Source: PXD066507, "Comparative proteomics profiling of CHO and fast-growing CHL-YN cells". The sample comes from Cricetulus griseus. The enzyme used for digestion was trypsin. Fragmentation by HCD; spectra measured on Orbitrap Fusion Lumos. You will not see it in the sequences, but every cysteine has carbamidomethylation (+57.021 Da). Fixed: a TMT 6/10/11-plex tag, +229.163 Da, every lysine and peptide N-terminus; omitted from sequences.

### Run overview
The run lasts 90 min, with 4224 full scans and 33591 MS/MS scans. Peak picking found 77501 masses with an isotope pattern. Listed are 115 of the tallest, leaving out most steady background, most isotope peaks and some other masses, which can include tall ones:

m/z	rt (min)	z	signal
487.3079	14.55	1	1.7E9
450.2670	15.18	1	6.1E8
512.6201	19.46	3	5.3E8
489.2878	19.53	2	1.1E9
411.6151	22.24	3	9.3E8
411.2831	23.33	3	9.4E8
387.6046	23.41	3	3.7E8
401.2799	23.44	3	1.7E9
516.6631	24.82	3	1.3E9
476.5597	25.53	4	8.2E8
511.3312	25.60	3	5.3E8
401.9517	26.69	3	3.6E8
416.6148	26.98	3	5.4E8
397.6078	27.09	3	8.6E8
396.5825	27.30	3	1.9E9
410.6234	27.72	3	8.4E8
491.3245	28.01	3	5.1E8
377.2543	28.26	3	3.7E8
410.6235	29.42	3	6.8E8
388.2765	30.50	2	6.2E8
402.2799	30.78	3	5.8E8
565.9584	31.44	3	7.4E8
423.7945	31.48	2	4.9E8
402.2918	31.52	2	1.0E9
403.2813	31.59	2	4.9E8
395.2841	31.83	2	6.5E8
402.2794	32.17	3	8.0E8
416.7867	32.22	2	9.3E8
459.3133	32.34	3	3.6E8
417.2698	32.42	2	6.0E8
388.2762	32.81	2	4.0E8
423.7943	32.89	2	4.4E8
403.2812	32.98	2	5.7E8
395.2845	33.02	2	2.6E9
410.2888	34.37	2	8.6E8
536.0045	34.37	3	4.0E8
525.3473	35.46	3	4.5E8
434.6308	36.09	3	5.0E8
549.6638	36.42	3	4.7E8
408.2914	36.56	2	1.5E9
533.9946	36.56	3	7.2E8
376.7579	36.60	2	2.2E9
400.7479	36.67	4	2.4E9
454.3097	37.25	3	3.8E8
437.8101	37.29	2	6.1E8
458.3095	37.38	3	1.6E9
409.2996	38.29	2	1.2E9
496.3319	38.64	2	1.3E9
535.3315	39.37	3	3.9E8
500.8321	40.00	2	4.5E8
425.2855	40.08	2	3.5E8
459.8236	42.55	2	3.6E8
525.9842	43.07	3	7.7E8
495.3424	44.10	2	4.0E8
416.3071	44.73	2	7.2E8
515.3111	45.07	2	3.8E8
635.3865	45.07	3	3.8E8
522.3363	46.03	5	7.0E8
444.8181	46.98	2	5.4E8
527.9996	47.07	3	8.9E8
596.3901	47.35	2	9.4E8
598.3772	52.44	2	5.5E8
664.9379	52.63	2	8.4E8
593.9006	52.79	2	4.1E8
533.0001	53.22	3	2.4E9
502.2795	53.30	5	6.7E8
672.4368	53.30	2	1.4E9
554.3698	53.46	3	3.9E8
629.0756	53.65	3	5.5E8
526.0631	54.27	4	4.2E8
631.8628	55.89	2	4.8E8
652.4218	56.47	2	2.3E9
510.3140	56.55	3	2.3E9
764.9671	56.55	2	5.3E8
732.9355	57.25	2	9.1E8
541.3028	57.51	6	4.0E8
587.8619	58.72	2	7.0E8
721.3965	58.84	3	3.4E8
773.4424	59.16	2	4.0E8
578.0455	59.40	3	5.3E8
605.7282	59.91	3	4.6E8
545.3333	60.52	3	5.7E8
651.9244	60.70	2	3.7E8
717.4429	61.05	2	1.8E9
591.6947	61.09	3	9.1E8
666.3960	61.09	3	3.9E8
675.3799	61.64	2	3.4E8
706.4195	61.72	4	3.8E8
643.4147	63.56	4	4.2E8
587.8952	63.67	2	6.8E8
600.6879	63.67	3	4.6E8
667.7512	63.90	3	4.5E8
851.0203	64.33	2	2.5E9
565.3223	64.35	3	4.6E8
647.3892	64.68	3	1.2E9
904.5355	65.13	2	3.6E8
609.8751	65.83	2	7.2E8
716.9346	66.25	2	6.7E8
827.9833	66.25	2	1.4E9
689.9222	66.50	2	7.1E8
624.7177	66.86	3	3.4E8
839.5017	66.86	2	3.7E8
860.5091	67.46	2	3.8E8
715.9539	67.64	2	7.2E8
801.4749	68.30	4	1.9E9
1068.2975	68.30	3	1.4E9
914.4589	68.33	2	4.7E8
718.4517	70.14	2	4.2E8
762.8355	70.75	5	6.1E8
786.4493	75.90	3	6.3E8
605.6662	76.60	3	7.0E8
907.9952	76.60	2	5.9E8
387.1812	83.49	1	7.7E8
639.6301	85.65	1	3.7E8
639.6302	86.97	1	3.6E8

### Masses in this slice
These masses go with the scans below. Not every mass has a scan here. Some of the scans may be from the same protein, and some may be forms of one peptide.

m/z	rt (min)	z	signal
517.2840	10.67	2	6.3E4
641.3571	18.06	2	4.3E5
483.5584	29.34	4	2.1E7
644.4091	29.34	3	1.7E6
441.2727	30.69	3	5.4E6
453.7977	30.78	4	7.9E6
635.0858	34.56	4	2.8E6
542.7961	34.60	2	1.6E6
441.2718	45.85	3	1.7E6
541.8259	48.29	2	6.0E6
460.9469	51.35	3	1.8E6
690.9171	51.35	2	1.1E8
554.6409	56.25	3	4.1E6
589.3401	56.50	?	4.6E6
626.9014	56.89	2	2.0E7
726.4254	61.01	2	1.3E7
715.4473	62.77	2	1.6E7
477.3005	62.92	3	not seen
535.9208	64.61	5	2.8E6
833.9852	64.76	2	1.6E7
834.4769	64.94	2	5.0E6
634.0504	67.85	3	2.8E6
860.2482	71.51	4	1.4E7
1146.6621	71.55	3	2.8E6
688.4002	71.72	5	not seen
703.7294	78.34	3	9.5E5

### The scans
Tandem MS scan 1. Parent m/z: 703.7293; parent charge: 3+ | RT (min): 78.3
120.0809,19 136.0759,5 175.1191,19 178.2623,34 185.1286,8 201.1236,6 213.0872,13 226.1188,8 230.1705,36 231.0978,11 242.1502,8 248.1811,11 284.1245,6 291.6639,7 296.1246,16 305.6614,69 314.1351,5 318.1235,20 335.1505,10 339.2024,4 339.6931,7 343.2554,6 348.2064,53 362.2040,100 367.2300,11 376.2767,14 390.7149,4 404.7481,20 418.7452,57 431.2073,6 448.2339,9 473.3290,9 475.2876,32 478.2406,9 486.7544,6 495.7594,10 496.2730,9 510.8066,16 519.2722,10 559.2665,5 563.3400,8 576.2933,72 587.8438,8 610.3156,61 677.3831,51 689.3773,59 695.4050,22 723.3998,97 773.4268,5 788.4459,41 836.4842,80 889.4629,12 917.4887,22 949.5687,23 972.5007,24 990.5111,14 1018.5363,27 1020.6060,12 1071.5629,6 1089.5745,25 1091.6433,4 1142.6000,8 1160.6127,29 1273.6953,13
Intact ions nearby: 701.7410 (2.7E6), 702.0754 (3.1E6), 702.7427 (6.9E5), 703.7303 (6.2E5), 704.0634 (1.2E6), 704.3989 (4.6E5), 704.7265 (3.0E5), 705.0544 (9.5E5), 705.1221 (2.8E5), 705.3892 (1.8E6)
Match: HENIIIAATEVIGAICR
Probability: 99%
From: Putative small subunit processome component 20 like protein (H671_1g1908, A0A061IKS1)
Peaks accounted for: 362.2040: b_4++, 723.3998: b_4, 836.4842: b_5, 576.2933: y_5, 305.6614: b_3++, 610.3156: b_3, 689.3773: y_6, 418.7452: b_5++, 788.4459: y_7, 230.1705: tag ion, 475.2876: b_6++, 1160.6127: y_11, 1018.5363: y_9, 1089.5745: y_10, 949.5687: b_6, 695.4050: a_4, 917.4887: y_8, 318.1235: y_2-NH3, 175.1191: y_1, 510.8066: b_7++, 213.0872: TE-H2O internal, 1273.6953: y_12, 1020.6060: b_7, 231.0978: TE internal, 367.2300: b_1, 519.2722: y_4, 335.1505: y_2, 496.2730: b_2, 448.2339: y_3, 242.1502: IGA internal, 587.8438: b_9-H2O++, 1142.6000: y_11-H2O, 185.1286: IA internal, 431.2073: y_3-NH3, 1071.5629: y_10-H2O, 559.2665: y_5-NH3, 1091.6433: b_8

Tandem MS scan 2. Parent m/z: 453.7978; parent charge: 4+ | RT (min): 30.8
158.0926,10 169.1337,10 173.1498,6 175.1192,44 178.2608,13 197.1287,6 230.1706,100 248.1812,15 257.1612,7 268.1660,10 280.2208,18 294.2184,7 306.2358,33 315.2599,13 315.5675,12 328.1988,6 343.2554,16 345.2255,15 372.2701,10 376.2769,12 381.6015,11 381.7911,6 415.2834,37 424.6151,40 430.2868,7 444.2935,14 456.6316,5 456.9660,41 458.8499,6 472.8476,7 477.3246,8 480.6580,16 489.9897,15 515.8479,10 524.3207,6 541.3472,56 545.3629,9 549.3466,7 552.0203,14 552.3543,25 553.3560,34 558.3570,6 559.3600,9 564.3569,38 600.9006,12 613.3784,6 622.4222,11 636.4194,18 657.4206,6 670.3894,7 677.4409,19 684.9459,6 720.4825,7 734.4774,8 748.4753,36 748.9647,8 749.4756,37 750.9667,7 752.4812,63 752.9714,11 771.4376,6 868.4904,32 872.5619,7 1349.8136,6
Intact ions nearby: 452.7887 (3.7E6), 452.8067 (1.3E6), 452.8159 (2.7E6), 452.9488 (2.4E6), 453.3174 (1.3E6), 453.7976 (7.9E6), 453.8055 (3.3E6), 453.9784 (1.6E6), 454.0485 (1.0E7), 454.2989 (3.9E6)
Match: KKPTEPVAVR
Probability: 99%
From: Putative small subunit processome component 20 like protein (H671_1g1908, A0A061IKS1)
Peaks accounted for: 230.1706: tag ion, 541.3472: y_5, 175.1192: y_1, 456.9660: b_6+++, 424.6151: b_5+++, 868.4904: y_8, 636.4194: b_5++, 345.2255: y_3, 489.9897: b_7+++, 444.2935: y_4, 315.5675: b_2+++, 381.6015: b_4+++, 268.1660: PVA internal, 158.0926: y_1-NH3, 734.4774: b_7++, 670.3894: y_6, 472.8476: b_2++, 257.1612: y_2-NH3, 294.2184: b_1++, 771.4376: y_7, 684.9459: b_6++, 328.1988: y_3-NH3, 524.3207: y_5-NH3, 613.3784: y_9++

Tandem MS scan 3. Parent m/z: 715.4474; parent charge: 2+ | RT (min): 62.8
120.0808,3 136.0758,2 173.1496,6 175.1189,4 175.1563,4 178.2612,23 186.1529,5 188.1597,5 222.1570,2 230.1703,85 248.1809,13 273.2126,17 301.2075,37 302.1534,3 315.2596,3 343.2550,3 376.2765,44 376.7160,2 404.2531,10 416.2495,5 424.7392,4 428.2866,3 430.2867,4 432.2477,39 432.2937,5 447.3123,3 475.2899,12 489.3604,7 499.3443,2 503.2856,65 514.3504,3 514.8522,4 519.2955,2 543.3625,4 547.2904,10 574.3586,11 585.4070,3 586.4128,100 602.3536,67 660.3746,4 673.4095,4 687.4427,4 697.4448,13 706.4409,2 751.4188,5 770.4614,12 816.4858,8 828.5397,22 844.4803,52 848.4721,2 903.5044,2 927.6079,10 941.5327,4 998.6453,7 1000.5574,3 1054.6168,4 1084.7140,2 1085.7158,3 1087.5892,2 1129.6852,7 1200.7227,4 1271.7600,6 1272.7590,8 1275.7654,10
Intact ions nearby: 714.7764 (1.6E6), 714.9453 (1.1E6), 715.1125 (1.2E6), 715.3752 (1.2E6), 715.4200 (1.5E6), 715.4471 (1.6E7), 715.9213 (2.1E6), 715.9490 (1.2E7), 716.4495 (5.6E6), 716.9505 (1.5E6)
Match: AMAVLEPLK
Probability: 99%
From: Glutamine--tRNA ligase (H671_4g13282, A0A061I7C5)
Peaks accounted for: 586.4128: y_3, 230.1703: tag ion, 602.3536: b_4, 503.2856: b_3, 844.4803: b_6, 376.2765: y_1, 432.2477: b_2, 301.2075: b_1, 828.5397: y_5, 273.2126: a_1, 697.4448: y_4-H2O, 475.2899: a_3, 574.3586: a_4, 927.6079: y_6, 404.2531: a_2, 816.4858: a_6, 998.6453: y_7, 489.3604: y_2, 1129.6852: y_8, 941.5327: b_7, 1054.6168: b_8, 302.1534: MAV internal, 706.4409: precursor-H2O++

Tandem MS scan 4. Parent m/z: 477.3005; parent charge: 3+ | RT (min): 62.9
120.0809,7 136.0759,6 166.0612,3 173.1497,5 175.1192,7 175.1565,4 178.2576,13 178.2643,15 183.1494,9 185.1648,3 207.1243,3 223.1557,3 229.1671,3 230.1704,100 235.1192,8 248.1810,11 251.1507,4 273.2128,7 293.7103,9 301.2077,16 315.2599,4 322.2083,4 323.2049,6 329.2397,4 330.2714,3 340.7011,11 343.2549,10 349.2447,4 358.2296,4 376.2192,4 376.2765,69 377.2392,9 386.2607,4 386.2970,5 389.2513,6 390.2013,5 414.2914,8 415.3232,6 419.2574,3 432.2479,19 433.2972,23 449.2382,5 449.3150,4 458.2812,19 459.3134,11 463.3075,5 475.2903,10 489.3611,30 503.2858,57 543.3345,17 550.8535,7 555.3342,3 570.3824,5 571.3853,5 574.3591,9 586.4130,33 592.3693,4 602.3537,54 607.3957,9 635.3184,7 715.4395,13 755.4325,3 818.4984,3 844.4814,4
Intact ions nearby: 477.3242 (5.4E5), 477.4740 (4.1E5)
Same neutral mass as scan 3, at another charge and at about the same time. Shared peaks include that scan's b_1, b_2, b_3, b_4, b_6, y_1, y_2 and y_3.
Match: AMAVLEPLK
Probability: 99%
From: Glutamine--tRNA ligase (H671_4g13282, A0A061I7C5)
Peaks accounted for: 230.1704: tag ion, 376.2765: y_1, 503.2858: b_3, 602.3537: b_4, 586.4130: y_3, 489.3611: y_2, 432.2479: b_2, 301.2077: b_1, 715.4395: b_5, 475.2903: a_3, 574.3591: a_4, 293.7103: y_3++, 273.2128: a_1, 358.2296: y_4++, 844.4814: b_6

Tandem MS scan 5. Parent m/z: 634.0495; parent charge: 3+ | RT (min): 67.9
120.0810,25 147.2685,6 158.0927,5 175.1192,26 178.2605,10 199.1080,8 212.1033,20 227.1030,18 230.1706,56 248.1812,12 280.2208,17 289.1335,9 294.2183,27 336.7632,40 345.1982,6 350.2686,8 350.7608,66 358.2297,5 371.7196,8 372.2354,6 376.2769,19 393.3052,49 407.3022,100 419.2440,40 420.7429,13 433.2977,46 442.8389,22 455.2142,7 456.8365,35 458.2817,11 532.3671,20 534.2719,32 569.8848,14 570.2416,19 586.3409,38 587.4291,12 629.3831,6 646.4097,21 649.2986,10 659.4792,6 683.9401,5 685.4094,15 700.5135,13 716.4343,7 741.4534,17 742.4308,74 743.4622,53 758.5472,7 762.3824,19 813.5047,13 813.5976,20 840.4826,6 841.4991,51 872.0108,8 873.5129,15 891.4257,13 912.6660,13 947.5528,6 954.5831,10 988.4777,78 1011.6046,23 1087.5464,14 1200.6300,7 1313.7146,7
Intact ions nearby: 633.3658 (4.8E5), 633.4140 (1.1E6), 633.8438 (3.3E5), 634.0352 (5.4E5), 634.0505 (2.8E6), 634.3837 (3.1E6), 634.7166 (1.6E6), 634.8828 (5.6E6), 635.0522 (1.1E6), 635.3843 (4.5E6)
Match: KLLVPEIDDIMR
Probability: 99%
From: Putative small subunit processome component 20 like protein (H671_1g1908, A0A061IKS1)
Peaks accounted for: 407.3022: b_3++, 988.4777: y_8, 350.7608: b_2++, 230.1706: tag ion, 419.2440: y_3, 456.8365: b_4++, 534.2719: y_4, 294.2183: b_1++, 175.1192: y_1, 813.5976: b_3, 570.2416: PEIDD internal, 762.3824: y_6, 227.1030: PE internal, 741.4534: b_9++, 569.8848: b_6++, 1087.5464: y_9, 891.4257: y_7, 700.5135: b_2, 912.6660: b_4, 587.4291: b_1, 649.2986: y_5, 289.1335: y_2-NH3, 199.1080: PE-CO internal, 1200.6300: y_10, 455.2142: PEID internal, 1313.7146: y_11, 683.9401: b_8++, 158.0927: y_1-NH3

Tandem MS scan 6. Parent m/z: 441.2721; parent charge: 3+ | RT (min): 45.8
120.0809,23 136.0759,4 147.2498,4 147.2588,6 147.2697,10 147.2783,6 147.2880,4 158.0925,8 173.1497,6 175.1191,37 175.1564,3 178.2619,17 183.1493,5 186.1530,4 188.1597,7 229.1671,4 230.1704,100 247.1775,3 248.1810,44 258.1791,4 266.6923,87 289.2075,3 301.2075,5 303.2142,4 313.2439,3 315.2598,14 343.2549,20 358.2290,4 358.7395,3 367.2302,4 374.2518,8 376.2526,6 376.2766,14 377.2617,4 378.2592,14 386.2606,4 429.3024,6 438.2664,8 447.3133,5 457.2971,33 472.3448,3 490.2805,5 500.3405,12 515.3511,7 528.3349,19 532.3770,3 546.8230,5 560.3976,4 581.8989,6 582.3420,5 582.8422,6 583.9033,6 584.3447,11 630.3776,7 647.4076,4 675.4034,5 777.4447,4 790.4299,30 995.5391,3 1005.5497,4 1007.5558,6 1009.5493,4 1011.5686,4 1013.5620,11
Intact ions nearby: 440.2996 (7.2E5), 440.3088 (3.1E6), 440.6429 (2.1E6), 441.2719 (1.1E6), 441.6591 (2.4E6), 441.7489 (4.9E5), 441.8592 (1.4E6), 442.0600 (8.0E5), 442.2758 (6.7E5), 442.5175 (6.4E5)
Match: LNAFDKR
Probability: 99%
From: Putative small subunit processome component 20 like protein (H671_1g1908, A0A061IKS1)
Peaks accounted for: 230.1704: tag ion, 266.6923: y_2++, 175.1191: y_1, 457.2971: b_2, 790.4299: b_5, 120.0809: immonium F, 343.2549: b_1, 528.3349: b_3, 315.2598: a_1, 500.3405: a_3, 158.0925: y_1-NH3, 515.3511: y_2-NH3, 630.3776: y_3-NH3, 429.3024: a_2, 490.2805: y_6++, 675.4034: b_4, 647.4076: y_3, 258.1791: y_2-NH3++, 777.4447: y_4-NH3, 532.3770: y_2

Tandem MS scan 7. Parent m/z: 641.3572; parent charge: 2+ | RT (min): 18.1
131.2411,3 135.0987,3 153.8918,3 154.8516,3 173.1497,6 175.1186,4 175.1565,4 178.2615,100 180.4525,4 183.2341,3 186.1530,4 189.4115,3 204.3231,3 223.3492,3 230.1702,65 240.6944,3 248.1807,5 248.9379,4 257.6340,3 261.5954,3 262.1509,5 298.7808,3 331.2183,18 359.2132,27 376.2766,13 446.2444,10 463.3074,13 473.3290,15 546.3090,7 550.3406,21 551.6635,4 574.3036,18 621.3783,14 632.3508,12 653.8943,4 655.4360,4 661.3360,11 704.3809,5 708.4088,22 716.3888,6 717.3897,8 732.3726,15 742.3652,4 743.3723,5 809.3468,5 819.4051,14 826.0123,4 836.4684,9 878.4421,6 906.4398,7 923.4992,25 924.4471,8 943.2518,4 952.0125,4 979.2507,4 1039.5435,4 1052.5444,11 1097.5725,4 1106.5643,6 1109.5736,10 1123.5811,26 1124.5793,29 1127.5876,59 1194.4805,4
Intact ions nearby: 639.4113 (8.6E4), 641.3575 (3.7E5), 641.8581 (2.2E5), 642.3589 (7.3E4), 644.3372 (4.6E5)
Match: ESQSASSK
Probability: 99%
From: MBT domain-containing protein 1 isoform X1 (Mbtd1, A0A9J7H251)
Peaks accounted for: 230.1702: tag ion, 359.2132: b_1, 923.4992: y_7, 708.4088: y_5, 550.3406: y_3, 331.2183: a_1, 574.3036: b_3, 732.3726: b_5, 819.4051: b_6, 621.3783: y_4, 463.3074: y_2, 376.2766: y_1, 632.3508: precursor-H2O++, 661.3360: b_4, 446.2444: b_2, 836.4684: y_6, 906.4398: b_7, 546.3090: a_3, 878.4421: a_7, 704.3809: a_5

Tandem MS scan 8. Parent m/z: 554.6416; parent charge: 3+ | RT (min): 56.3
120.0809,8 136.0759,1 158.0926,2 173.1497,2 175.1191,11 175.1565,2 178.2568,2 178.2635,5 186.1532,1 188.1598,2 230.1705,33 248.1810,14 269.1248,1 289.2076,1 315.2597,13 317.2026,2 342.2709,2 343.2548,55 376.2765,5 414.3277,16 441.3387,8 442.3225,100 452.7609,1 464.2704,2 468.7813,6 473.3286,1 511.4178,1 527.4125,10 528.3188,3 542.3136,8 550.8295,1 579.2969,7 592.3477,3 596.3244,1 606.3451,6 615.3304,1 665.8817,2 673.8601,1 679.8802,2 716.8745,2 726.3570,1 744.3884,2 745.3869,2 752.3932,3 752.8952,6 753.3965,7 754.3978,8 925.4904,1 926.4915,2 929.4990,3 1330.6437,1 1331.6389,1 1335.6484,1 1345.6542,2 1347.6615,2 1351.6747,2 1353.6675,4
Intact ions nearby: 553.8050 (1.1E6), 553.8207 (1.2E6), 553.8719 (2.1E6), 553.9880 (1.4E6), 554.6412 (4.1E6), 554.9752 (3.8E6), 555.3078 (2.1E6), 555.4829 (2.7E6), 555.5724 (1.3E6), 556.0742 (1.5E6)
Match: SFDKFQFER
Probability: 90%
From: Glutamine--tRNA ligase (H671_4g13282, A0A061I7C5)
Peaks accounted for: 230.1705: tag ion, 175.1191: y_1, 542.3136: b_5++, 120.0809: immonium F, 579.2969: b_3, 468.7813: b_4++, 606.3451: b_6++, 158.0926: y_1-NH3, 317.2026: b_1, 679.8802: b_7++, 464.2704: b_2, 726.3570: y_5, 289.2076: a_1

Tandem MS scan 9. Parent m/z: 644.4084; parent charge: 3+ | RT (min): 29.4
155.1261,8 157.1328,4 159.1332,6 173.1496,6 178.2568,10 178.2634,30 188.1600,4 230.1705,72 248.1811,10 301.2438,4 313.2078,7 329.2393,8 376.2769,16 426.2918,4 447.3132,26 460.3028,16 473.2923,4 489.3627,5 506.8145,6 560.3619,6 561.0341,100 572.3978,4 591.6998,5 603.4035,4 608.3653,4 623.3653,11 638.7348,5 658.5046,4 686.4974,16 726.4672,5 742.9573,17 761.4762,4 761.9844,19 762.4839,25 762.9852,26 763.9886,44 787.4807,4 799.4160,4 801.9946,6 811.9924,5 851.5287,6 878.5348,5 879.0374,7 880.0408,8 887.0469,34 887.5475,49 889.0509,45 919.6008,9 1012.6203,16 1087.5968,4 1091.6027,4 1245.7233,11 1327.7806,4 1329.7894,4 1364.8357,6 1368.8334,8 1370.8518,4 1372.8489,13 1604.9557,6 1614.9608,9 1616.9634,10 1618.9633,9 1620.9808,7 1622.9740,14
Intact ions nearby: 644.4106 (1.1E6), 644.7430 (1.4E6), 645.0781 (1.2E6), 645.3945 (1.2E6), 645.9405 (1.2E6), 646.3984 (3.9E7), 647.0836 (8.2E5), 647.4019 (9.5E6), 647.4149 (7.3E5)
Match: VKPNDKDAK
Probability: 99%
From: Serine/threonine-protein phosphatase (LOC100761879, A0A9J7K1J8)
Peaks accounted for: 230.1705: tag ion, 447.3132: y_2, 742.9573: b_7++, 1012.6203: b_5, 376.2769: y_1, 460.3028: y_4++, 686.4974: b_2, 1245.7233: y_7, 623.3653: y_7++, 919.6008: y_4, 329.2393: b_1, 801.9946: y_8++, 506.8145: b_5++, 638.7348: precursor-NH3+++, 658.5046: a_2, 301.2438: a_1, 799.4160: PNDKD internal

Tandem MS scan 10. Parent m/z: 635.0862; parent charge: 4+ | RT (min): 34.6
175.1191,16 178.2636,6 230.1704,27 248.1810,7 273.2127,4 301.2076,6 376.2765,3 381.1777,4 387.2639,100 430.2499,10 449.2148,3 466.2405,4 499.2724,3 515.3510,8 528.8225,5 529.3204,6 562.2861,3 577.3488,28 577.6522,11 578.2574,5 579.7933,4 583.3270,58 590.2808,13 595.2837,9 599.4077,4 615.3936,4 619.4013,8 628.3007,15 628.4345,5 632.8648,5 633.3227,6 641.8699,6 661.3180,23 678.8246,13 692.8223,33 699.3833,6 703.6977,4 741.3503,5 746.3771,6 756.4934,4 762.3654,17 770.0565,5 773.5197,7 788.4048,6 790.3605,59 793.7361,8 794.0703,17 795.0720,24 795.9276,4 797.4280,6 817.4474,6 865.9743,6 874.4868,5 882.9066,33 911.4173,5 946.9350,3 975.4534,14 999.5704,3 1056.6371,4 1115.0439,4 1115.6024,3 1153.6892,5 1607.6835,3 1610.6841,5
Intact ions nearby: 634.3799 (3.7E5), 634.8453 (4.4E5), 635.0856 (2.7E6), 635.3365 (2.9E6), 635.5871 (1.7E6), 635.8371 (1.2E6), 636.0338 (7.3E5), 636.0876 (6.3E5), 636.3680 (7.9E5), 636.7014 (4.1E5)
Match: AECAEPPRDEPPADGALKR
Probability: 99%
From: Serine/threonine-protein phosphatase (LOC100761879, A0A9J7K1J8)
Peaks accounted for: 387.2639: y_5++, 790.3605: b_5, 583.3270: y_14+++, 692.8223: b_10++, 882.9066: b_14++, 577.3488: y_9++, 230.1704: tag ion, 661.3180: b_4, 762.3654: a_5, 175.1191: y_1, 628.3007: b_9++, 590.2808: b_3, 430.2499: b_2, 595.2837: PPRDE internal, 515.3510: y_2-NH3, 773.5197: y_5, 865.9743: y_14-NH3++, 301.2076: b_1, 529.3204: y_8++ iso1, 641.8699: y_10++, 633.3227: a_4, 817.4474: y_13-NH3++, 699.3833: y_11++, 746.3771: y_18+++, 788.4048: b_18+++, 528.8225: y_8++, 911.4173: b_15++, 628.4345: y_3-NH3, 741.3503: b_11++, 632.8648: y_10-H2O++, 1153.6892: y_9, 874.4868: y_14++, 1056.6371: y_8, 381.1777: PPAD internal, 466.2405: PPRD internal, 273.2127: a_1, 599.4077: GALK internal, 756.4934: y_5-NH3, 562.2861: a_3, 946.9350: b_16++

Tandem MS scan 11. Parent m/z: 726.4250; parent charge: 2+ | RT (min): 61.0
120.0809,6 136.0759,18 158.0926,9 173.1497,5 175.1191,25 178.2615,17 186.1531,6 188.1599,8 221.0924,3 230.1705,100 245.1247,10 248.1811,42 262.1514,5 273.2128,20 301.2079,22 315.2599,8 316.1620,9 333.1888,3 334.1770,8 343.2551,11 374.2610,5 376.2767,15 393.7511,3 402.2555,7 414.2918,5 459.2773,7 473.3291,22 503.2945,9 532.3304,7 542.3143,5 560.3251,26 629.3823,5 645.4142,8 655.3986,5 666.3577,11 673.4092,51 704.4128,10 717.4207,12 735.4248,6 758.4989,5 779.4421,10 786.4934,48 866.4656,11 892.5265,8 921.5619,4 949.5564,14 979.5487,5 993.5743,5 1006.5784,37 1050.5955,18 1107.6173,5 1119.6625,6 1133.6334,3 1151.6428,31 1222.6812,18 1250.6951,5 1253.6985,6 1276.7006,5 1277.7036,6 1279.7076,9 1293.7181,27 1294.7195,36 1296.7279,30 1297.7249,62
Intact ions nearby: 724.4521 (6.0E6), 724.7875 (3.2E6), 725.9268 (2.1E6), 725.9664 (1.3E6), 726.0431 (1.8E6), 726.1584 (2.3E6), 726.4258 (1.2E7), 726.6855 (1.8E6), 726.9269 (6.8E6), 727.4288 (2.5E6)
Match: ATGTLLYGLASR
Probability: 99%
From: Glutamine--tRNA ligase (H671_4g13282, A0A061I7C5)
Peaks accounted for: 230.1705: tag ion, 673.4092: b_5, 786.4934: b_6, 1006.5784: b_8, 1151.6428: y_11, 560.3251: b_4, 175.1191: y_1, 301.2079: b_1, 273.2128: a_1, 1050.5955: y_10, 136.0759: immonium Y, 949.5564: b_7, 717.4207: precursor-H2O++, 666.3577: y_6, 779.4421: y_7, 245.1247: y_2-NH3, 503.2945: y_5, 158.0926: y_1-NH3, 316.1620: y_3-NH3, 645.4142: a_5, 892.5265: y_8, 334.1770: LYG internal, 402.2555: b_2, 532.3304: a_4, 459.2773: b_3, 1119.6625: b_9, 655.3986: b_5-H2O, 993.5743: y_9, 758.4989: a_6, 374.2610: a_2, 262.1514: y_2, 542.3143: b_4-H2O, 921.5619: a_7, 333.1888: y_3, 221.0924: YG internal, 1133.6334: y_11-H2O

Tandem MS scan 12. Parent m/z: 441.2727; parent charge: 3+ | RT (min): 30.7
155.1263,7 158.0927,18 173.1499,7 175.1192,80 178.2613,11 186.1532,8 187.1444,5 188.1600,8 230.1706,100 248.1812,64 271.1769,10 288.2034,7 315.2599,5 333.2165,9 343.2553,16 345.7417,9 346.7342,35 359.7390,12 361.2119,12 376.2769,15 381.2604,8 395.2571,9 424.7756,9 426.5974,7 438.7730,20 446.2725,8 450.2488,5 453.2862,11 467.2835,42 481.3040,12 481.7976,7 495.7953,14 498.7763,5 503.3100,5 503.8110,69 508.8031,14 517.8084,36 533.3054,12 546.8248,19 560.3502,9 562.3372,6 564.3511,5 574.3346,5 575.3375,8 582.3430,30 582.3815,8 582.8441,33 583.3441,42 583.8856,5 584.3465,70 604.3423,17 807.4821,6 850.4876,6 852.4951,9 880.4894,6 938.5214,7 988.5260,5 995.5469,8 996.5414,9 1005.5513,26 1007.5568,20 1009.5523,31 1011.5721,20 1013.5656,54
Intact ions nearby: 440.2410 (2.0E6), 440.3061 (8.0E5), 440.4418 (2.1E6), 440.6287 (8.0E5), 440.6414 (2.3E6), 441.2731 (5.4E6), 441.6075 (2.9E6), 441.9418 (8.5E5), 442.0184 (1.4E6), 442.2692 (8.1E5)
Match: MKASGTLR
Probability: 99%
From: 60S ribosomal protein L18a (Rpl18a, A0A8C2LQK3)
Peaks accounted for: 230.1706: tag ion, 175.1192: y_1, 467.2835: b_5++, 517.8084: b_6++, 438.7730: b_4++, 158.0927: y_1-NH3, 604.3423: y_6, 508.8031: b_6-H2O++, 533.3054: y_5, 481.3040: y_7++, 361.2119: b_1, 359.7390: b_2++, 271.1769: y_2-NH3, 333.2165: a_1, 395.2571: b_3++, 446.2725: y_4, 288.2034: y_2

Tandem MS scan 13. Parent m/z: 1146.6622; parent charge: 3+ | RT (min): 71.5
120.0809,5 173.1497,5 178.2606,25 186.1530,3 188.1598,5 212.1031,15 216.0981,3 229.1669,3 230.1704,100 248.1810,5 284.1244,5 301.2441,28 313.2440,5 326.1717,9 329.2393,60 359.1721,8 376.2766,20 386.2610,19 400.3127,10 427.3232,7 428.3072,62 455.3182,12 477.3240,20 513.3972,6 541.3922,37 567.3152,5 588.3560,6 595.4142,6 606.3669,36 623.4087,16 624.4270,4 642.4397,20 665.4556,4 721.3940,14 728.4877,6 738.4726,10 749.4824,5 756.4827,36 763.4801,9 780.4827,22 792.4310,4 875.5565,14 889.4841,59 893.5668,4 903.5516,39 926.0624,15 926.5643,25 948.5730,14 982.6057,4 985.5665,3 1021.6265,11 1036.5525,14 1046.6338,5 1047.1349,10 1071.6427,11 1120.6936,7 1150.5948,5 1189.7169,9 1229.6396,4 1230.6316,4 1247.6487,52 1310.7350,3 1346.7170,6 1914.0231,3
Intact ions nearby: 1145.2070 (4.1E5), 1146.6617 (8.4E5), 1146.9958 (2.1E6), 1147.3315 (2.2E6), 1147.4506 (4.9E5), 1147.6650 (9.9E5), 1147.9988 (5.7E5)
Match: VVITNFPAPKPLDIQVPNFPADETK
Probability: 99%
From: Glutamine--tRNA ligase (H671_4g13282, A0A061I7C5)
Peaks accounted for: 230.1704: tag ion, 428.3072: b_2, 329.2393: b_1, 889.4841: y_6, 1247.6487: y_9, 903.5516: b_6, 541.3922: b_3, 756.4827: b_5, 606.3669: y_3, 301.2441: a_1, 926.5643: b_13++ iso1, 780.4827: PKPLD internal, 477.3240: y_2, 376.2766: y_1, 642.4397: b_4, 623.4087: PAPK internal, 212.1031: PN internal, 926.0624: b_13++, 875.5565: a_6, 1036.5525: y_7, 721.3940: y_4, 455.3182: PK internal, 1071.6427: b_8, 738.4726: b_5-H2O, 1047.1349: b_15++ iso1, 400.3127: a_2, 763.4801: b_10++, 326.1717: PLD internal, 359.1721: NFP internal, 427.3232: PK-CO internal, 728.4877: a_5, 588.3560: y_3-H2O, 513.3972: a_3, 1346.7170: y_10, 1046.6338: b_15++, 567.3152: PLDIQ internal, 1150.5948: y_8, 120.0809: immonium F, 284.1244: PAD internal, 1230.6316: y_9-NH3, 792.4310: y_5, 893.5668: PKPLDI internal, 982.6057: b_14++, 624.4270: b_4-H2O, 665.4556: PKPL internal, 1229.6396: y_9-H2O, 216.0981: TN internal

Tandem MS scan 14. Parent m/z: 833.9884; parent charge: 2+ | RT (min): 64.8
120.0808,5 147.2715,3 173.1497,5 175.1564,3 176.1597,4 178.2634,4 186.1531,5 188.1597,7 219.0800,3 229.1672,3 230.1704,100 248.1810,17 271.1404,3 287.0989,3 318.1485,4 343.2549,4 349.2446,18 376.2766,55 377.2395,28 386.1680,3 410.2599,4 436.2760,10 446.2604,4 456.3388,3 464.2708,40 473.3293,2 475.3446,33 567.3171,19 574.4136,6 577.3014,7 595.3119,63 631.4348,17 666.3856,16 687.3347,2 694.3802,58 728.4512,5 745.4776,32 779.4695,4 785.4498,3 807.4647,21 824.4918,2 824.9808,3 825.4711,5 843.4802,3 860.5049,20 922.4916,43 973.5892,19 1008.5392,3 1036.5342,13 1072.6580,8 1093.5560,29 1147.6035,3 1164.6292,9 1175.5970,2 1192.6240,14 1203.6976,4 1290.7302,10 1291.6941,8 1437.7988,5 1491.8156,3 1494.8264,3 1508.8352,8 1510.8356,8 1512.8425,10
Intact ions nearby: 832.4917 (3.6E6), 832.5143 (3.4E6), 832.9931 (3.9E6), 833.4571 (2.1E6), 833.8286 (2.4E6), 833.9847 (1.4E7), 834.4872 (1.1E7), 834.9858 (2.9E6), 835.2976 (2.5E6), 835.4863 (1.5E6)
Match: FSMVIDNGVVK
Probability: 99%
From: Peroxiredoxin-5 (Prdx5, G3I887)
Peaks accounted for: 230.1704: tag ion, 595.3119: b_3, 694.3802: b_4, 376.2766: y_1, 922.4916: b_6, 464.2708: b_2, 475.3446: y_2, 745.4776: y_5, 1093.5560: b_8, 377.2395: b_1, 807.4647: b_5, 860.5049: y_6, 973.5892: y_7, 567.3171: a_3, 349.2446: a_1, 631.4348: y_4, 666.3856: a_4, 1192.6240: b_9, 1036.5342: b_7, 436.2760: a_2, 1290.7302: y_10, 1164.6292: a_9, 1072.6580: y_8, 1291.6941: b_10, 577.3014: b_3-H2O, 574.4136: y_3, 728.4512: y_5-NH3, 825.4711: precursor-NH3++, 120.0808: immonium F, 1203.6976: y_9, 779.4695: a_5, 446.2604: b_2-H2O, 318.1485: SMV internal, 386.1680: DNGV internal, 824.9808: precursor-H2O++, 287.0989: DNG internal, 843.4802: y_6-NH3, 271.1404: NGV internal, 219.0800: SM internal, 1008.5392: a_7, 1175.5970: b_9-NH3

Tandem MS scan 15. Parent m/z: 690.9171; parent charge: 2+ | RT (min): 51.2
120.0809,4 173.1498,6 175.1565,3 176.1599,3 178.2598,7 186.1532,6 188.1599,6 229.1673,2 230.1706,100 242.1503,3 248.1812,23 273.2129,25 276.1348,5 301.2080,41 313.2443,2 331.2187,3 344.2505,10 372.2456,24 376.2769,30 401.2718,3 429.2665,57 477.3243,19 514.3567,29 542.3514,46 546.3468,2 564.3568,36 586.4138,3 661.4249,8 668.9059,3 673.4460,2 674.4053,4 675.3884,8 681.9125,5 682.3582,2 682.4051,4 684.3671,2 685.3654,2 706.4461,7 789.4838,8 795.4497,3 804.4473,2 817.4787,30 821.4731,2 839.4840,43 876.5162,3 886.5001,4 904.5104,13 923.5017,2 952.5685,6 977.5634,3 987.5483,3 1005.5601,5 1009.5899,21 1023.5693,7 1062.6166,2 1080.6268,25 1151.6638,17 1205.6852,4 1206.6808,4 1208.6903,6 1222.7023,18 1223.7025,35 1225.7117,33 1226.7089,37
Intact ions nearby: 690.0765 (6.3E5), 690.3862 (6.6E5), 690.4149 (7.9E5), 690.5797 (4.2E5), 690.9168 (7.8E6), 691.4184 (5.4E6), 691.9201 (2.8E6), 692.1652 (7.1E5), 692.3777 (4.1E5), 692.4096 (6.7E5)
Match: AAGIFQSTK
Probability: 99%
From: Cytochrome c oxidase subunit 6C (LOC103161269, A0A8C2LBE9)
Peaks accounted for: 230.1706: tag ion, 429.2665: b_3, 542.3514: b_4, 839.4840: y_5, 301.2080: b_1, 564.3568: y_3, 376.2769: y_1, 817.4787: b_6, 514.3567: a_4, 273.2129: a_1, 1080.6268: y_8, 372.2456: b_2, 1009.5899: y_7, 477.3243: y_2, 904.5104: b_7, 344.2505: a_2, 675.3884: y_4-NH3, 789.4838: a_6, 952.5685: y_6, 1005.5601: b_8, 681.9125: precursor-H2O++, 276.1348: FQ internal, 120.0809: immonium F, 674.4053: y_4-H2O, 682.4051: precursor-NH3++, 886.5001: b_7-H2O, 876.5162: a_7, 401.2718: a_3, 987.5483: b_8-H2O, 977.5634: a_8, 242.1503: AGI internal, 821.4731: y_5-H2O, 546.3468: y_3-H2O, 1062.6166: y_8-H2O

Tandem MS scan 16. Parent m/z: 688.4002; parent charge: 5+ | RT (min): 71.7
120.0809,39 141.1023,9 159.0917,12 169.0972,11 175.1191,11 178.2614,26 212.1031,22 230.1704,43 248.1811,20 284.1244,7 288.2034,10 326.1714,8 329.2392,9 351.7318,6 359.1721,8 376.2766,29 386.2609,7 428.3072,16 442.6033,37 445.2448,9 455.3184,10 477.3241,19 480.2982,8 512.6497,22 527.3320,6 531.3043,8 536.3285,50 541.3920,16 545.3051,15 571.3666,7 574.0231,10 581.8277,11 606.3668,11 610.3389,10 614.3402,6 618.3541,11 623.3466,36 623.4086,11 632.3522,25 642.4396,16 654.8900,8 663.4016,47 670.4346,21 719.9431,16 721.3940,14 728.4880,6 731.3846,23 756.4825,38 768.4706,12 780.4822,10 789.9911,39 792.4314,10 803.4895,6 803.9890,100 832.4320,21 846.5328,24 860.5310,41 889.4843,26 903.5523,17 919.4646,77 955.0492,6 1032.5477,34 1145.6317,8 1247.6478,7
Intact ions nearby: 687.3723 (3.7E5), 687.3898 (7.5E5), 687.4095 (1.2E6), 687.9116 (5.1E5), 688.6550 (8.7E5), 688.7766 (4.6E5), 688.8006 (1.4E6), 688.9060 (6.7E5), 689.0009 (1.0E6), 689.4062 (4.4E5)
The same neutral mass as scan 13, in a different charge state and at about the same time. Shared peaks include that scan's b_6, y_1, y_2, y_3, y_4, y_5, y_6 and y_9.
Match: VVITNFPAPKPLDIQVPNFPADETK
Probability: 99%
From: Glutamine--tRNA ligase (H671_4g13282, A0A061I7C5)
Peaks accounted for: 230.1704: tag ion, 120.0809: immonium F, 756.4825: b_5, 376.2766: y_1, 889.4843: y_6, 477.3241: y_2, 903.5523: b_6, 541.3920: b_3, 642.4396: b_4, 428.3072: b_2, 721.3940: y_4, 606.3668: y_3, 623.4086: PAPK internal, 792.4314: y_5, 780.4822: PKPLD internal, 329.2392: b_1, 445.2448: y_6++, 326.1714: PLD internal, 359.1721: NFP internal, 1247.6478: y_9, 284.1244: PAD internal, 728.4880: a_5, 803.4895: b_11-NH3++
Probably mixed in: KGELRPADLPAIISTWQELR, 4+, precursor 688.65. Ions: 175.1191: y_1, 288.2034: y_2, 545.3051: y_4, 731.3846: y_5, 832.4320: y_6, 919.4646: y_7, 1032.5477: y_8, 1145.6317: y_9

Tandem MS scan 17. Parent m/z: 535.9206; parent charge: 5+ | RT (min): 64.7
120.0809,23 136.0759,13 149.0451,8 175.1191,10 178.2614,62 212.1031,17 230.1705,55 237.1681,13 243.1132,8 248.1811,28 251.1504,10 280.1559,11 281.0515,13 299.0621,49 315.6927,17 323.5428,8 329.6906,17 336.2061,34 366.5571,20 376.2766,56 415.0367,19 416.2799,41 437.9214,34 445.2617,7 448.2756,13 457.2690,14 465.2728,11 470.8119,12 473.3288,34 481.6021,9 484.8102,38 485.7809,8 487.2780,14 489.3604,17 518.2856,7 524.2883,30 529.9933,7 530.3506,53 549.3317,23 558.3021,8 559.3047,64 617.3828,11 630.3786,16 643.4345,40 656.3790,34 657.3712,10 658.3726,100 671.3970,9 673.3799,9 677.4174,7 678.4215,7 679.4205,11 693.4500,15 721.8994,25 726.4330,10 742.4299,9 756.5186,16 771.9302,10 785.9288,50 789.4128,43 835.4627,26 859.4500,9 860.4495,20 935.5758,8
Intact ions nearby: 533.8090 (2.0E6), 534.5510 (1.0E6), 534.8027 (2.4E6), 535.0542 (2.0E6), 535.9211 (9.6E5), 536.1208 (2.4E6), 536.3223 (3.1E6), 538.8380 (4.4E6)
Match: MIKHEVDMQVLHLLGPK
Probability: 99%
From: Glutamine--tRNA ligase (H671_4g13282, A0A061I7C5)
Peaks accounted for: 376.2766: y_1, 230.1705: tag ion, 530.3506: y_3, 785.9288: b_9++, 416.2799: b_3++, 643.4345: y_4, 484.8102: b_4++, 656.3790: b_7++, 473.3288: y_2, 437.9214: b_7+++, 524.2883: b_9+++, 835.4627: b_10++, 721.8994: b_8++, 549.3317: b_5++, 366.5571: b_5+++, 756.5186: y_5, 237.1681: y_2++, 481.6021: b_8+++, 323.5428: b_4+++

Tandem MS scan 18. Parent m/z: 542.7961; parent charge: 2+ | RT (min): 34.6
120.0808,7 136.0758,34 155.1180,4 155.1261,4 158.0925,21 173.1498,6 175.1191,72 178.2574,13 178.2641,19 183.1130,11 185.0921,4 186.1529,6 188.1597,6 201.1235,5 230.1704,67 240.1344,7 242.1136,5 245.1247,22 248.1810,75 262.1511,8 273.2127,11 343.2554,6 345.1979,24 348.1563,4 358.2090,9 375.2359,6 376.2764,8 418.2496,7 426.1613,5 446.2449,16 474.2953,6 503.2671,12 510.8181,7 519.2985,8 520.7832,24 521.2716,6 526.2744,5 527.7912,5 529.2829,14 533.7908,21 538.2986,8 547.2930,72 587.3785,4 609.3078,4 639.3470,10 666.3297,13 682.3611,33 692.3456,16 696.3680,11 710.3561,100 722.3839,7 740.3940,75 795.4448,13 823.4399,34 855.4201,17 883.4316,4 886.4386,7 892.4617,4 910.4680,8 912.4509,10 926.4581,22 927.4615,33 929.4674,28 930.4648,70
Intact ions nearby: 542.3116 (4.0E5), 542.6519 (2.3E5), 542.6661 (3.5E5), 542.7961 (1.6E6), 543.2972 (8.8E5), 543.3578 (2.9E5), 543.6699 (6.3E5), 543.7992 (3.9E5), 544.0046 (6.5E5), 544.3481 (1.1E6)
Match: DTTYLSR
Probability: 99%
From: Putative small subunit processome component 20 like protein (H671_1g1908, A0A061IKS1)
Peaks accounted for: 710.3561: b_4, 740.3940: y_6, 175.1191: y_1, 547.2930: b_3, 230.1704: tag ion, 136.0758: immonium Y, 823.4399: b_5, 682.3611: a_4, 345.1979: b_1, 245.1247: y_2-NH3, 533.7908: precursor-H2O++, 158.0925: y_1-NH3, 692.3456: b_4-H2O, 446.2449: b_2, 529.2829: b_3-H2O, 795.4448: a_5, 183.1130: LS-H2O internal, 639.3470: y_5, 358.2090: y_3-NH3, 538.2986: y_4, 910.4680: b_6, 519.2985: a_3, 262.1511: y_2, 722.3839: y_6-H2O, 418.2496: a_2, 375.2359: y_3, 521.2716: y_4-NH3, 201.1235: LS internal, 892.4617: b_6-H2O

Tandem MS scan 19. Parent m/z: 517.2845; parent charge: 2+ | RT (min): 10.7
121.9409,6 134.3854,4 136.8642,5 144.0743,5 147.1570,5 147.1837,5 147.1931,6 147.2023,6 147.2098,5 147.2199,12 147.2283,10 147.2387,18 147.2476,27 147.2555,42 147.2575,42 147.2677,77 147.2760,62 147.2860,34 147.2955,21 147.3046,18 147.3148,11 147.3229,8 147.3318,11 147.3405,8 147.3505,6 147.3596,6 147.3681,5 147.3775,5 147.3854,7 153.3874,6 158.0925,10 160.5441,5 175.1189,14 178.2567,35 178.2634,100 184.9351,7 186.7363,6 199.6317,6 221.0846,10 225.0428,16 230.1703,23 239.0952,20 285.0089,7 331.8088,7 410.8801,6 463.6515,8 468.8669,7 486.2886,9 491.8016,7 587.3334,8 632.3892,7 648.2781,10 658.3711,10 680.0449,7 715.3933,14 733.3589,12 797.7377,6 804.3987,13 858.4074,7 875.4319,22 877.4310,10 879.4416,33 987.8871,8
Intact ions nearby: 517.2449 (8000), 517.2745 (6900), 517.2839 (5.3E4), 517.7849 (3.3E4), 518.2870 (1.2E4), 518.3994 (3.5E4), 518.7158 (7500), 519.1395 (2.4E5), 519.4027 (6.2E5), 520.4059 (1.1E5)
Match: AGQTAGGSR
Probability: 85%
From: Calpain-10 (I79_005299, G3H4T8)
Peaks accounted for: 230.1703: tag ion, 175.1189: y_1, 715.3933: b_6, 733.3589: y_8, 158.0925: y_1-NH3, 658.3711: b_5, 486.2886: b_3, 587.3334: b_4

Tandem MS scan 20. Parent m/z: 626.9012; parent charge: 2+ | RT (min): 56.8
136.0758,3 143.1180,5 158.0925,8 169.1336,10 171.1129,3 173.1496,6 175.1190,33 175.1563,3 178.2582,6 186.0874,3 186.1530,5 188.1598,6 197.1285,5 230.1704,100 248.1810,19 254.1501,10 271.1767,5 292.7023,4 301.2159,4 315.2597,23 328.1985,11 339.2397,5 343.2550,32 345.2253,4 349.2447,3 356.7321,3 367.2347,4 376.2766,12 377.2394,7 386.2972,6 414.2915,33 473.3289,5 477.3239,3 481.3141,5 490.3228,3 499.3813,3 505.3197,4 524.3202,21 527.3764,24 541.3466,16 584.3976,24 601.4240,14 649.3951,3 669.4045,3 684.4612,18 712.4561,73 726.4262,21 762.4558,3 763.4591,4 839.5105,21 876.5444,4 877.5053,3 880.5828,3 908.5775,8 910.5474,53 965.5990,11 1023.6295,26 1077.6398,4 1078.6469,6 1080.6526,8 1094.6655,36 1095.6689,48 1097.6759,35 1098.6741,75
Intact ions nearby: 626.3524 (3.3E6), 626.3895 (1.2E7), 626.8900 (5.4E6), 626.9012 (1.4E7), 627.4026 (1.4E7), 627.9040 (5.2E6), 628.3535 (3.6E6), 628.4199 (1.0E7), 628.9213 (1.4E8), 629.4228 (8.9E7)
Match: LALGQPVGLR
Probability: 99%
From: Glutamine--tRNA ligase (H671_4g13282, A0A061I7C5)
Peaks accounted for: 230.1704: tag ion, 712.4561: b_5, 910.5474: y_9, 175.1190: y_1, 414.2915: b_2, 343.2550: b_1, 584.3976: b_4, 527.3764: b_3, 315.2597: a_1, 726.4262: y_7, 839.5105: y_8, 524.3202: y_5-NH3, 684.4612: a_5, 541.3466: y_5, 328.1985: y_3-NH3, 965.5990: b_8, 169.1336: PV-CO internal, 254.1501: PVG internal, 158.0925: y_1-NH3, 908.5775: b_7, 386.2972: a_2, 143.1180: LG-CO internal, 197.1285: PV internal, 271.1767: y_5++, 345.2253: y_3, 367.2347: PVGL internal, 186.0874: GQ internal, 171.1129: LG internal, 499.3813: a_3, 669.4045: y_6, 880.5828: a_7

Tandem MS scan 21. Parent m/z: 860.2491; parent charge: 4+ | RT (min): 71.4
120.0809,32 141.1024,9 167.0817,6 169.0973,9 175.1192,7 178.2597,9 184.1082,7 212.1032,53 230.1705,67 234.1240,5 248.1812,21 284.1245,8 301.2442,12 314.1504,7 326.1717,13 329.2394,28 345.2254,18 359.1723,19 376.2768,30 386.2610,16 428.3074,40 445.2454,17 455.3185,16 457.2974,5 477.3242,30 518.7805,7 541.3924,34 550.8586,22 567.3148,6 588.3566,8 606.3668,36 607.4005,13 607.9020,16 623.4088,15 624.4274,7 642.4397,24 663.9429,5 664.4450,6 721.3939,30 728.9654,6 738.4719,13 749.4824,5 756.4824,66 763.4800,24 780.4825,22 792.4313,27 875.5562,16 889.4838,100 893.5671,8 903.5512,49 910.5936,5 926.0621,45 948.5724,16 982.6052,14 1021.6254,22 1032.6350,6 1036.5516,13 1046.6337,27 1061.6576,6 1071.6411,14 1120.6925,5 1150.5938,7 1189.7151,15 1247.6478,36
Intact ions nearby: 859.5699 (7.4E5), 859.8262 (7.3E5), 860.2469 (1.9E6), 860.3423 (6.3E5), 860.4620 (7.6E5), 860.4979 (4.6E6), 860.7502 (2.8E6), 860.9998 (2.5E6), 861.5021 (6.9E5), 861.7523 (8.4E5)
The same neutral mass as scan 13, at another charge and at about the same time. The peaks in common include scan 13's y_2, y_3, y_4, y_5, y_6, y_7, y_8 and y_9.
Match: VVITNFPAPKPLDIQVPNFPADETK
Probability: 99%
From: Glutamine--tRNA ligase (H671_4g13282, A0A061I7C5)
Peaks accounted for: 889.4838: y_6, 230.1705: tag ion, 756.4824: b_5, 212.1032: PN internal, 903.5512: b_6, 926.0621: b_13++, 428.3074: b_2, 1247.6478: y_9, 606.3668: y_3, 541.3924: b_3, 120.0809: immonium F, 477.3242: y_2, 376.2768: y_1, 721.3939: y_4, 329.2394: b_1, 1046.6337: b_15++, 792.4313: y_5, 763.4800: b_10++, 642.4397: b_4, 780.4825: PKPLD internal, 359.1723: NFP internal, 445.2454: y_6++, 455.3185: PK internal, 875.5562: a_6, 623.4088: PAPK internal, 1071.6411: b_8, 982.6052: b_14++, 1036.5516: y_7, 326.1717: PLD internal, 738.4719: b_5-H2O, 301.2442: a_1, 169.0973: PA internal, 141.1024: PA-CO internal, 893.5671: PKPLDI internal, 284.1245: PAD internal, 588.3566: y_3-H2O, 184.1082: PN-CO internal, 624.4274: b_4-H2O, 518.7805: y_7++, 1150.5938: y_8, 567.3148: PLDIQ internal

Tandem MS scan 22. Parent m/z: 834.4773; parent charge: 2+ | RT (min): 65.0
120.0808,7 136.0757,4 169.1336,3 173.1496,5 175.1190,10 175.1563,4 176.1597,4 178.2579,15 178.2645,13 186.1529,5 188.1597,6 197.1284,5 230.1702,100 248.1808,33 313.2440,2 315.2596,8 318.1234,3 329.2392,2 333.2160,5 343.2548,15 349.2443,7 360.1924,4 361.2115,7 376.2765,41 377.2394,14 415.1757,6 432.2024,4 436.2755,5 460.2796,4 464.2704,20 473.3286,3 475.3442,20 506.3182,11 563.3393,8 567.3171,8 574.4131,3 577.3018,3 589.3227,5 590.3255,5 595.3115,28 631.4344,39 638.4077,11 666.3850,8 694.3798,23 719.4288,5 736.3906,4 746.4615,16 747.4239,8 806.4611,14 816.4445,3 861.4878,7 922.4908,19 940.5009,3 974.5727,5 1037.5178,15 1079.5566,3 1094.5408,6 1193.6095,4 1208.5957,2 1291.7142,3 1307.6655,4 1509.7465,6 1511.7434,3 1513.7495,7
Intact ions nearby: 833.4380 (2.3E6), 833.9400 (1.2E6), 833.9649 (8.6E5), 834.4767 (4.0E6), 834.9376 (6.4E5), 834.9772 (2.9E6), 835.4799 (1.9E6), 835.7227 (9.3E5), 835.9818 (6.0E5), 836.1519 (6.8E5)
Relative to scan 14, this peptide measures about 0.98 Da heavier. Recurring here: that scan's b_2, b_3, b_4, b_6, y_1, y_2, y_3 and y_4. Moved by the same mass: that scan's b_7 to 1037.5178, b_8 to 1094.5408, b_9 to 1193.6095, y_5 to 746.4615, y_6 to 861.4878.
Match: FSMVIDN[Deamidated]GVVK
Probability: 99%
From: Peroxiredoxin-5 (Prdx5, G3I887)
Peaks accounted for: 230.1702: tag ion, 376.2765: y_1, 631.4344: y_4, 595.3115: b_3, 694.3798: b_4, 475.3442: y_2, 464.2704: b_2, 922.4908: b_6, 746.4615: y_5, 1037.5178: b_7, 377.2394: b_1, 567.3171: a_3, 666.3850: a_4, 349.2443: a_1, 120.0808: immonium F, 861.4878: y_6, 1094.5408: b_8, 436.2755: a_2, 974.5727: y_7, 1193.6095: b_9, 577.3018: b_3-H2O, 574.4131: y_3, 1291.7142: y_10

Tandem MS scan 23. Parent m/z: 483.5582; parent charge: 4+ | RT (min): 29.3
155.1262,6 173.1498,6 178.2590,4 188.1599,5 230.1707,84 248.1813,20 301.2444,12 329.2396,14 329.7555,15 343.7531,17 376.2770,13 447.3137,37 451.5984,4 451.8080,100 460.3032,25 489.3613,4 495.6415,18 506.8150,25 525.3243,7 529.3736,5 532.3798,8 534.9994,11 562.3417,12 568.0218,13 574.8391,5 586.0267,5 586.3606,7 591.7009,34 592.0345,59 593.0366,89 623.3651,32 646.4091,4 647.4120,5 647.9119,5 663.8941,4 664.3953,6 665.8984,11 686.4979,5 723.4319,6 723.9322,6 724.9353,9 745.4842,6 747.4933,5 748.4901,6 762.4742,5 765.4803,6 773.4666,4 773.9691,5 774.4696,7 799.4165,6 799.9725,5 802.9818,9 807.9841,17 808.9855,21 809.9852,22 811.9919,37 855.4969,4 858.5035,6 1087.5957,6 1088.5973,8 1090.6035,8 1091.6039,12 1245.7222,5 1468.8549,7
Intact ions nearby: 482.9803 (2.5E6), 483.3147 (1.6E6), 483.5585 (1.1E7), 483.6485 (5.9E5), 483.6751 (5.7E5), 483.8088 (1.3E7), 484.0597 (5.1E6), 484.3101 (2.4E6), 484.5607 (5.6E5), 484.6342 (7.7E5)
The same neutral mass as scan 9, in a different charge state and at about the same time. Shared peaks include scan 9's b_1, b_2, b_5++, y_1, y_2, y_4++, y_7 and y_7++.
Match: VKPNDKDAK
Probability: 99%
From: Serine/threonine-protein phosphatase (LOC100761879, A0A9J7K1J8)
Peaks accounted for: 230.1707: tag ion, 447.3137: y_2, 623.3651: y_7++, 506.8150: b_5++, 460.3032: y_4++, 495.6415: b_7+++, 343.7531: b_2++, 329.2396: b_1, 376.2770: y_1, 562.3417: y_3, 301.2444: a_1, 534.9994: y_8+++, 799.4165: PNDKD internal, 1245.7222: y_7, 686.4979: b_2, 574.8391: y_6++

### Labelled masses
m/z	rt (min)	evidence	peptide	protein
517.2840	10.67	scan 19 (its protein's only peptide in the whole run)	AGQTAGGSR	Calpain-10 (G3H4T8) (rests on one peptide)
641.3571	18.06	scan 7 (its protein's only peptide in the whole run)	ESQSASSK	Mbtd1 (rests on one peptide)
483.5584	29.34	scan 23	VKPNDKDAK	Serine/threonine-protein phosphatase (A0A9J7K1J8)
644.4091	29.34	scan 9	VKPNDKDAK	Serine/threonine-protein phosphatase (A0A9J7K1J8)
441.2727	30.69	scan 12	MKASGTLR	Rpl18a
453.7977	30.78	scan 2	KKPTEPVAVR	Putative small subunit processome component 20 like protein (A0A061IKS1)
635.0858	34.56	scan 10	AECAEPPRDEPPADGALKR	Serine/threonine-protein phosphatase (A0A9J7K1J8)
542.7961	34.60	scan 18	DTTYLSR	Putative small subunit processome component 20 like protein (A0A061IKS1)
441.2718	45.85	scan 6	LNAFDKR	Putative small subunit processome component 20 like protein (A0A061IKS1)
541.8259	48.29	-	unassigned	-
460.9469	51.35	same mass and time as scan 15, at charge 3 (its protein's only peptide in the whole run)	AAGIFQSTK	Cytochrome c oxidase subunit 6C (A0A8C2LBE9) (rests on one peptide)
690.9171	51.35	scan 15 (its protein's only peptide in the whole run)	AAGIFQSTK	Cytochrome c oxidase subunit 6C (A0A8C2LBE9) (rests on one peptide)
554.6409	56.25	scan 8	SFDKFQFER	Glutamine--tRNA ligase (A0A061I7C5)
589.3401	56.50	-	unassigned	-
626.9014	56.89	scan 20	LALGQPVGLR	Glutamine--tRNA ligase (A0A061I7C5)
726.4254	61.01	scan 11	ATGTLLYGLASR	Glutamine--tRNA ligase (A0A061I7C5)
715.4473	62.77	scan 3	AMAVLEPLK	Glutamine--tRNA ligase (A0A061I7C5)
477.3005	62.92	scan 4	AMAVLEPLK	Glutamine--tRNA ligase (A0A061I7C5)
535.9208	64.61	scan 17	MIKHEVDMQVLHLLGPK	Glutamine--tRNA ligase (A0A061I7C5)
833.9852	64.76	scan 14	FSMVIDNGVVK	Prdx5
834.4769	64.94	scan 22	FSMVIDN[Deamidated]GVVK	Prdx5
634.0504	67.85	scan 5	KLLVPEIDDIMR	Putative small subunit processome component 20 like protein (A0A061IKS1)
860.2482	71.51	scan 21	VVITNFPAPKPLDIQVPNFPADETK	Glutamine--tRNA ligase (A0A061I7C5)
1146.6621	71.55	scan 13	VVITNFPAPKPLDIQVPNFPADETK	Glutamine--tRNA ligase (A0A061I7C5)
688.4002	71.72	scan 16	VVITNFPAPKPLDIQVPNFPADETK	Glutamine--tRNA ligase (A0A061I7C5)
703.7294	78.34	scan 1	HENIIIAATEVIGAICR	Putative small subunit processome component 20 like protein (A0A061IKS1)

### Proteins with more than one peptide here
- Scans 1, 2, 5, 6 and 18: 5 peptides of Putative small subunit processome component 20 like protein (H671_1g1908, A0A061IKS1). These scans cover residues 511-517, 1440-1446, 1636-1652, 2240-2251 and 2515-2524 of its 2793 residues.
- Scans 3, 4, 8, 11, 13, 16, 17, 20 and 21: 6 peptides of Glutamine--tRNA ligase (H671_4g13282, A0A061I7C5). These scans cover residues 51-62, 183-199, 601-634, 663-672 and 770-778 of its 808 residues.
- Scans 9, 10 and 23: 2 peptides of Serine/threonine-protein phosphatase (LOC100761879, A0A9J7K1J8). These scans cover residues 9-27 and 125-133 of its 499 residues.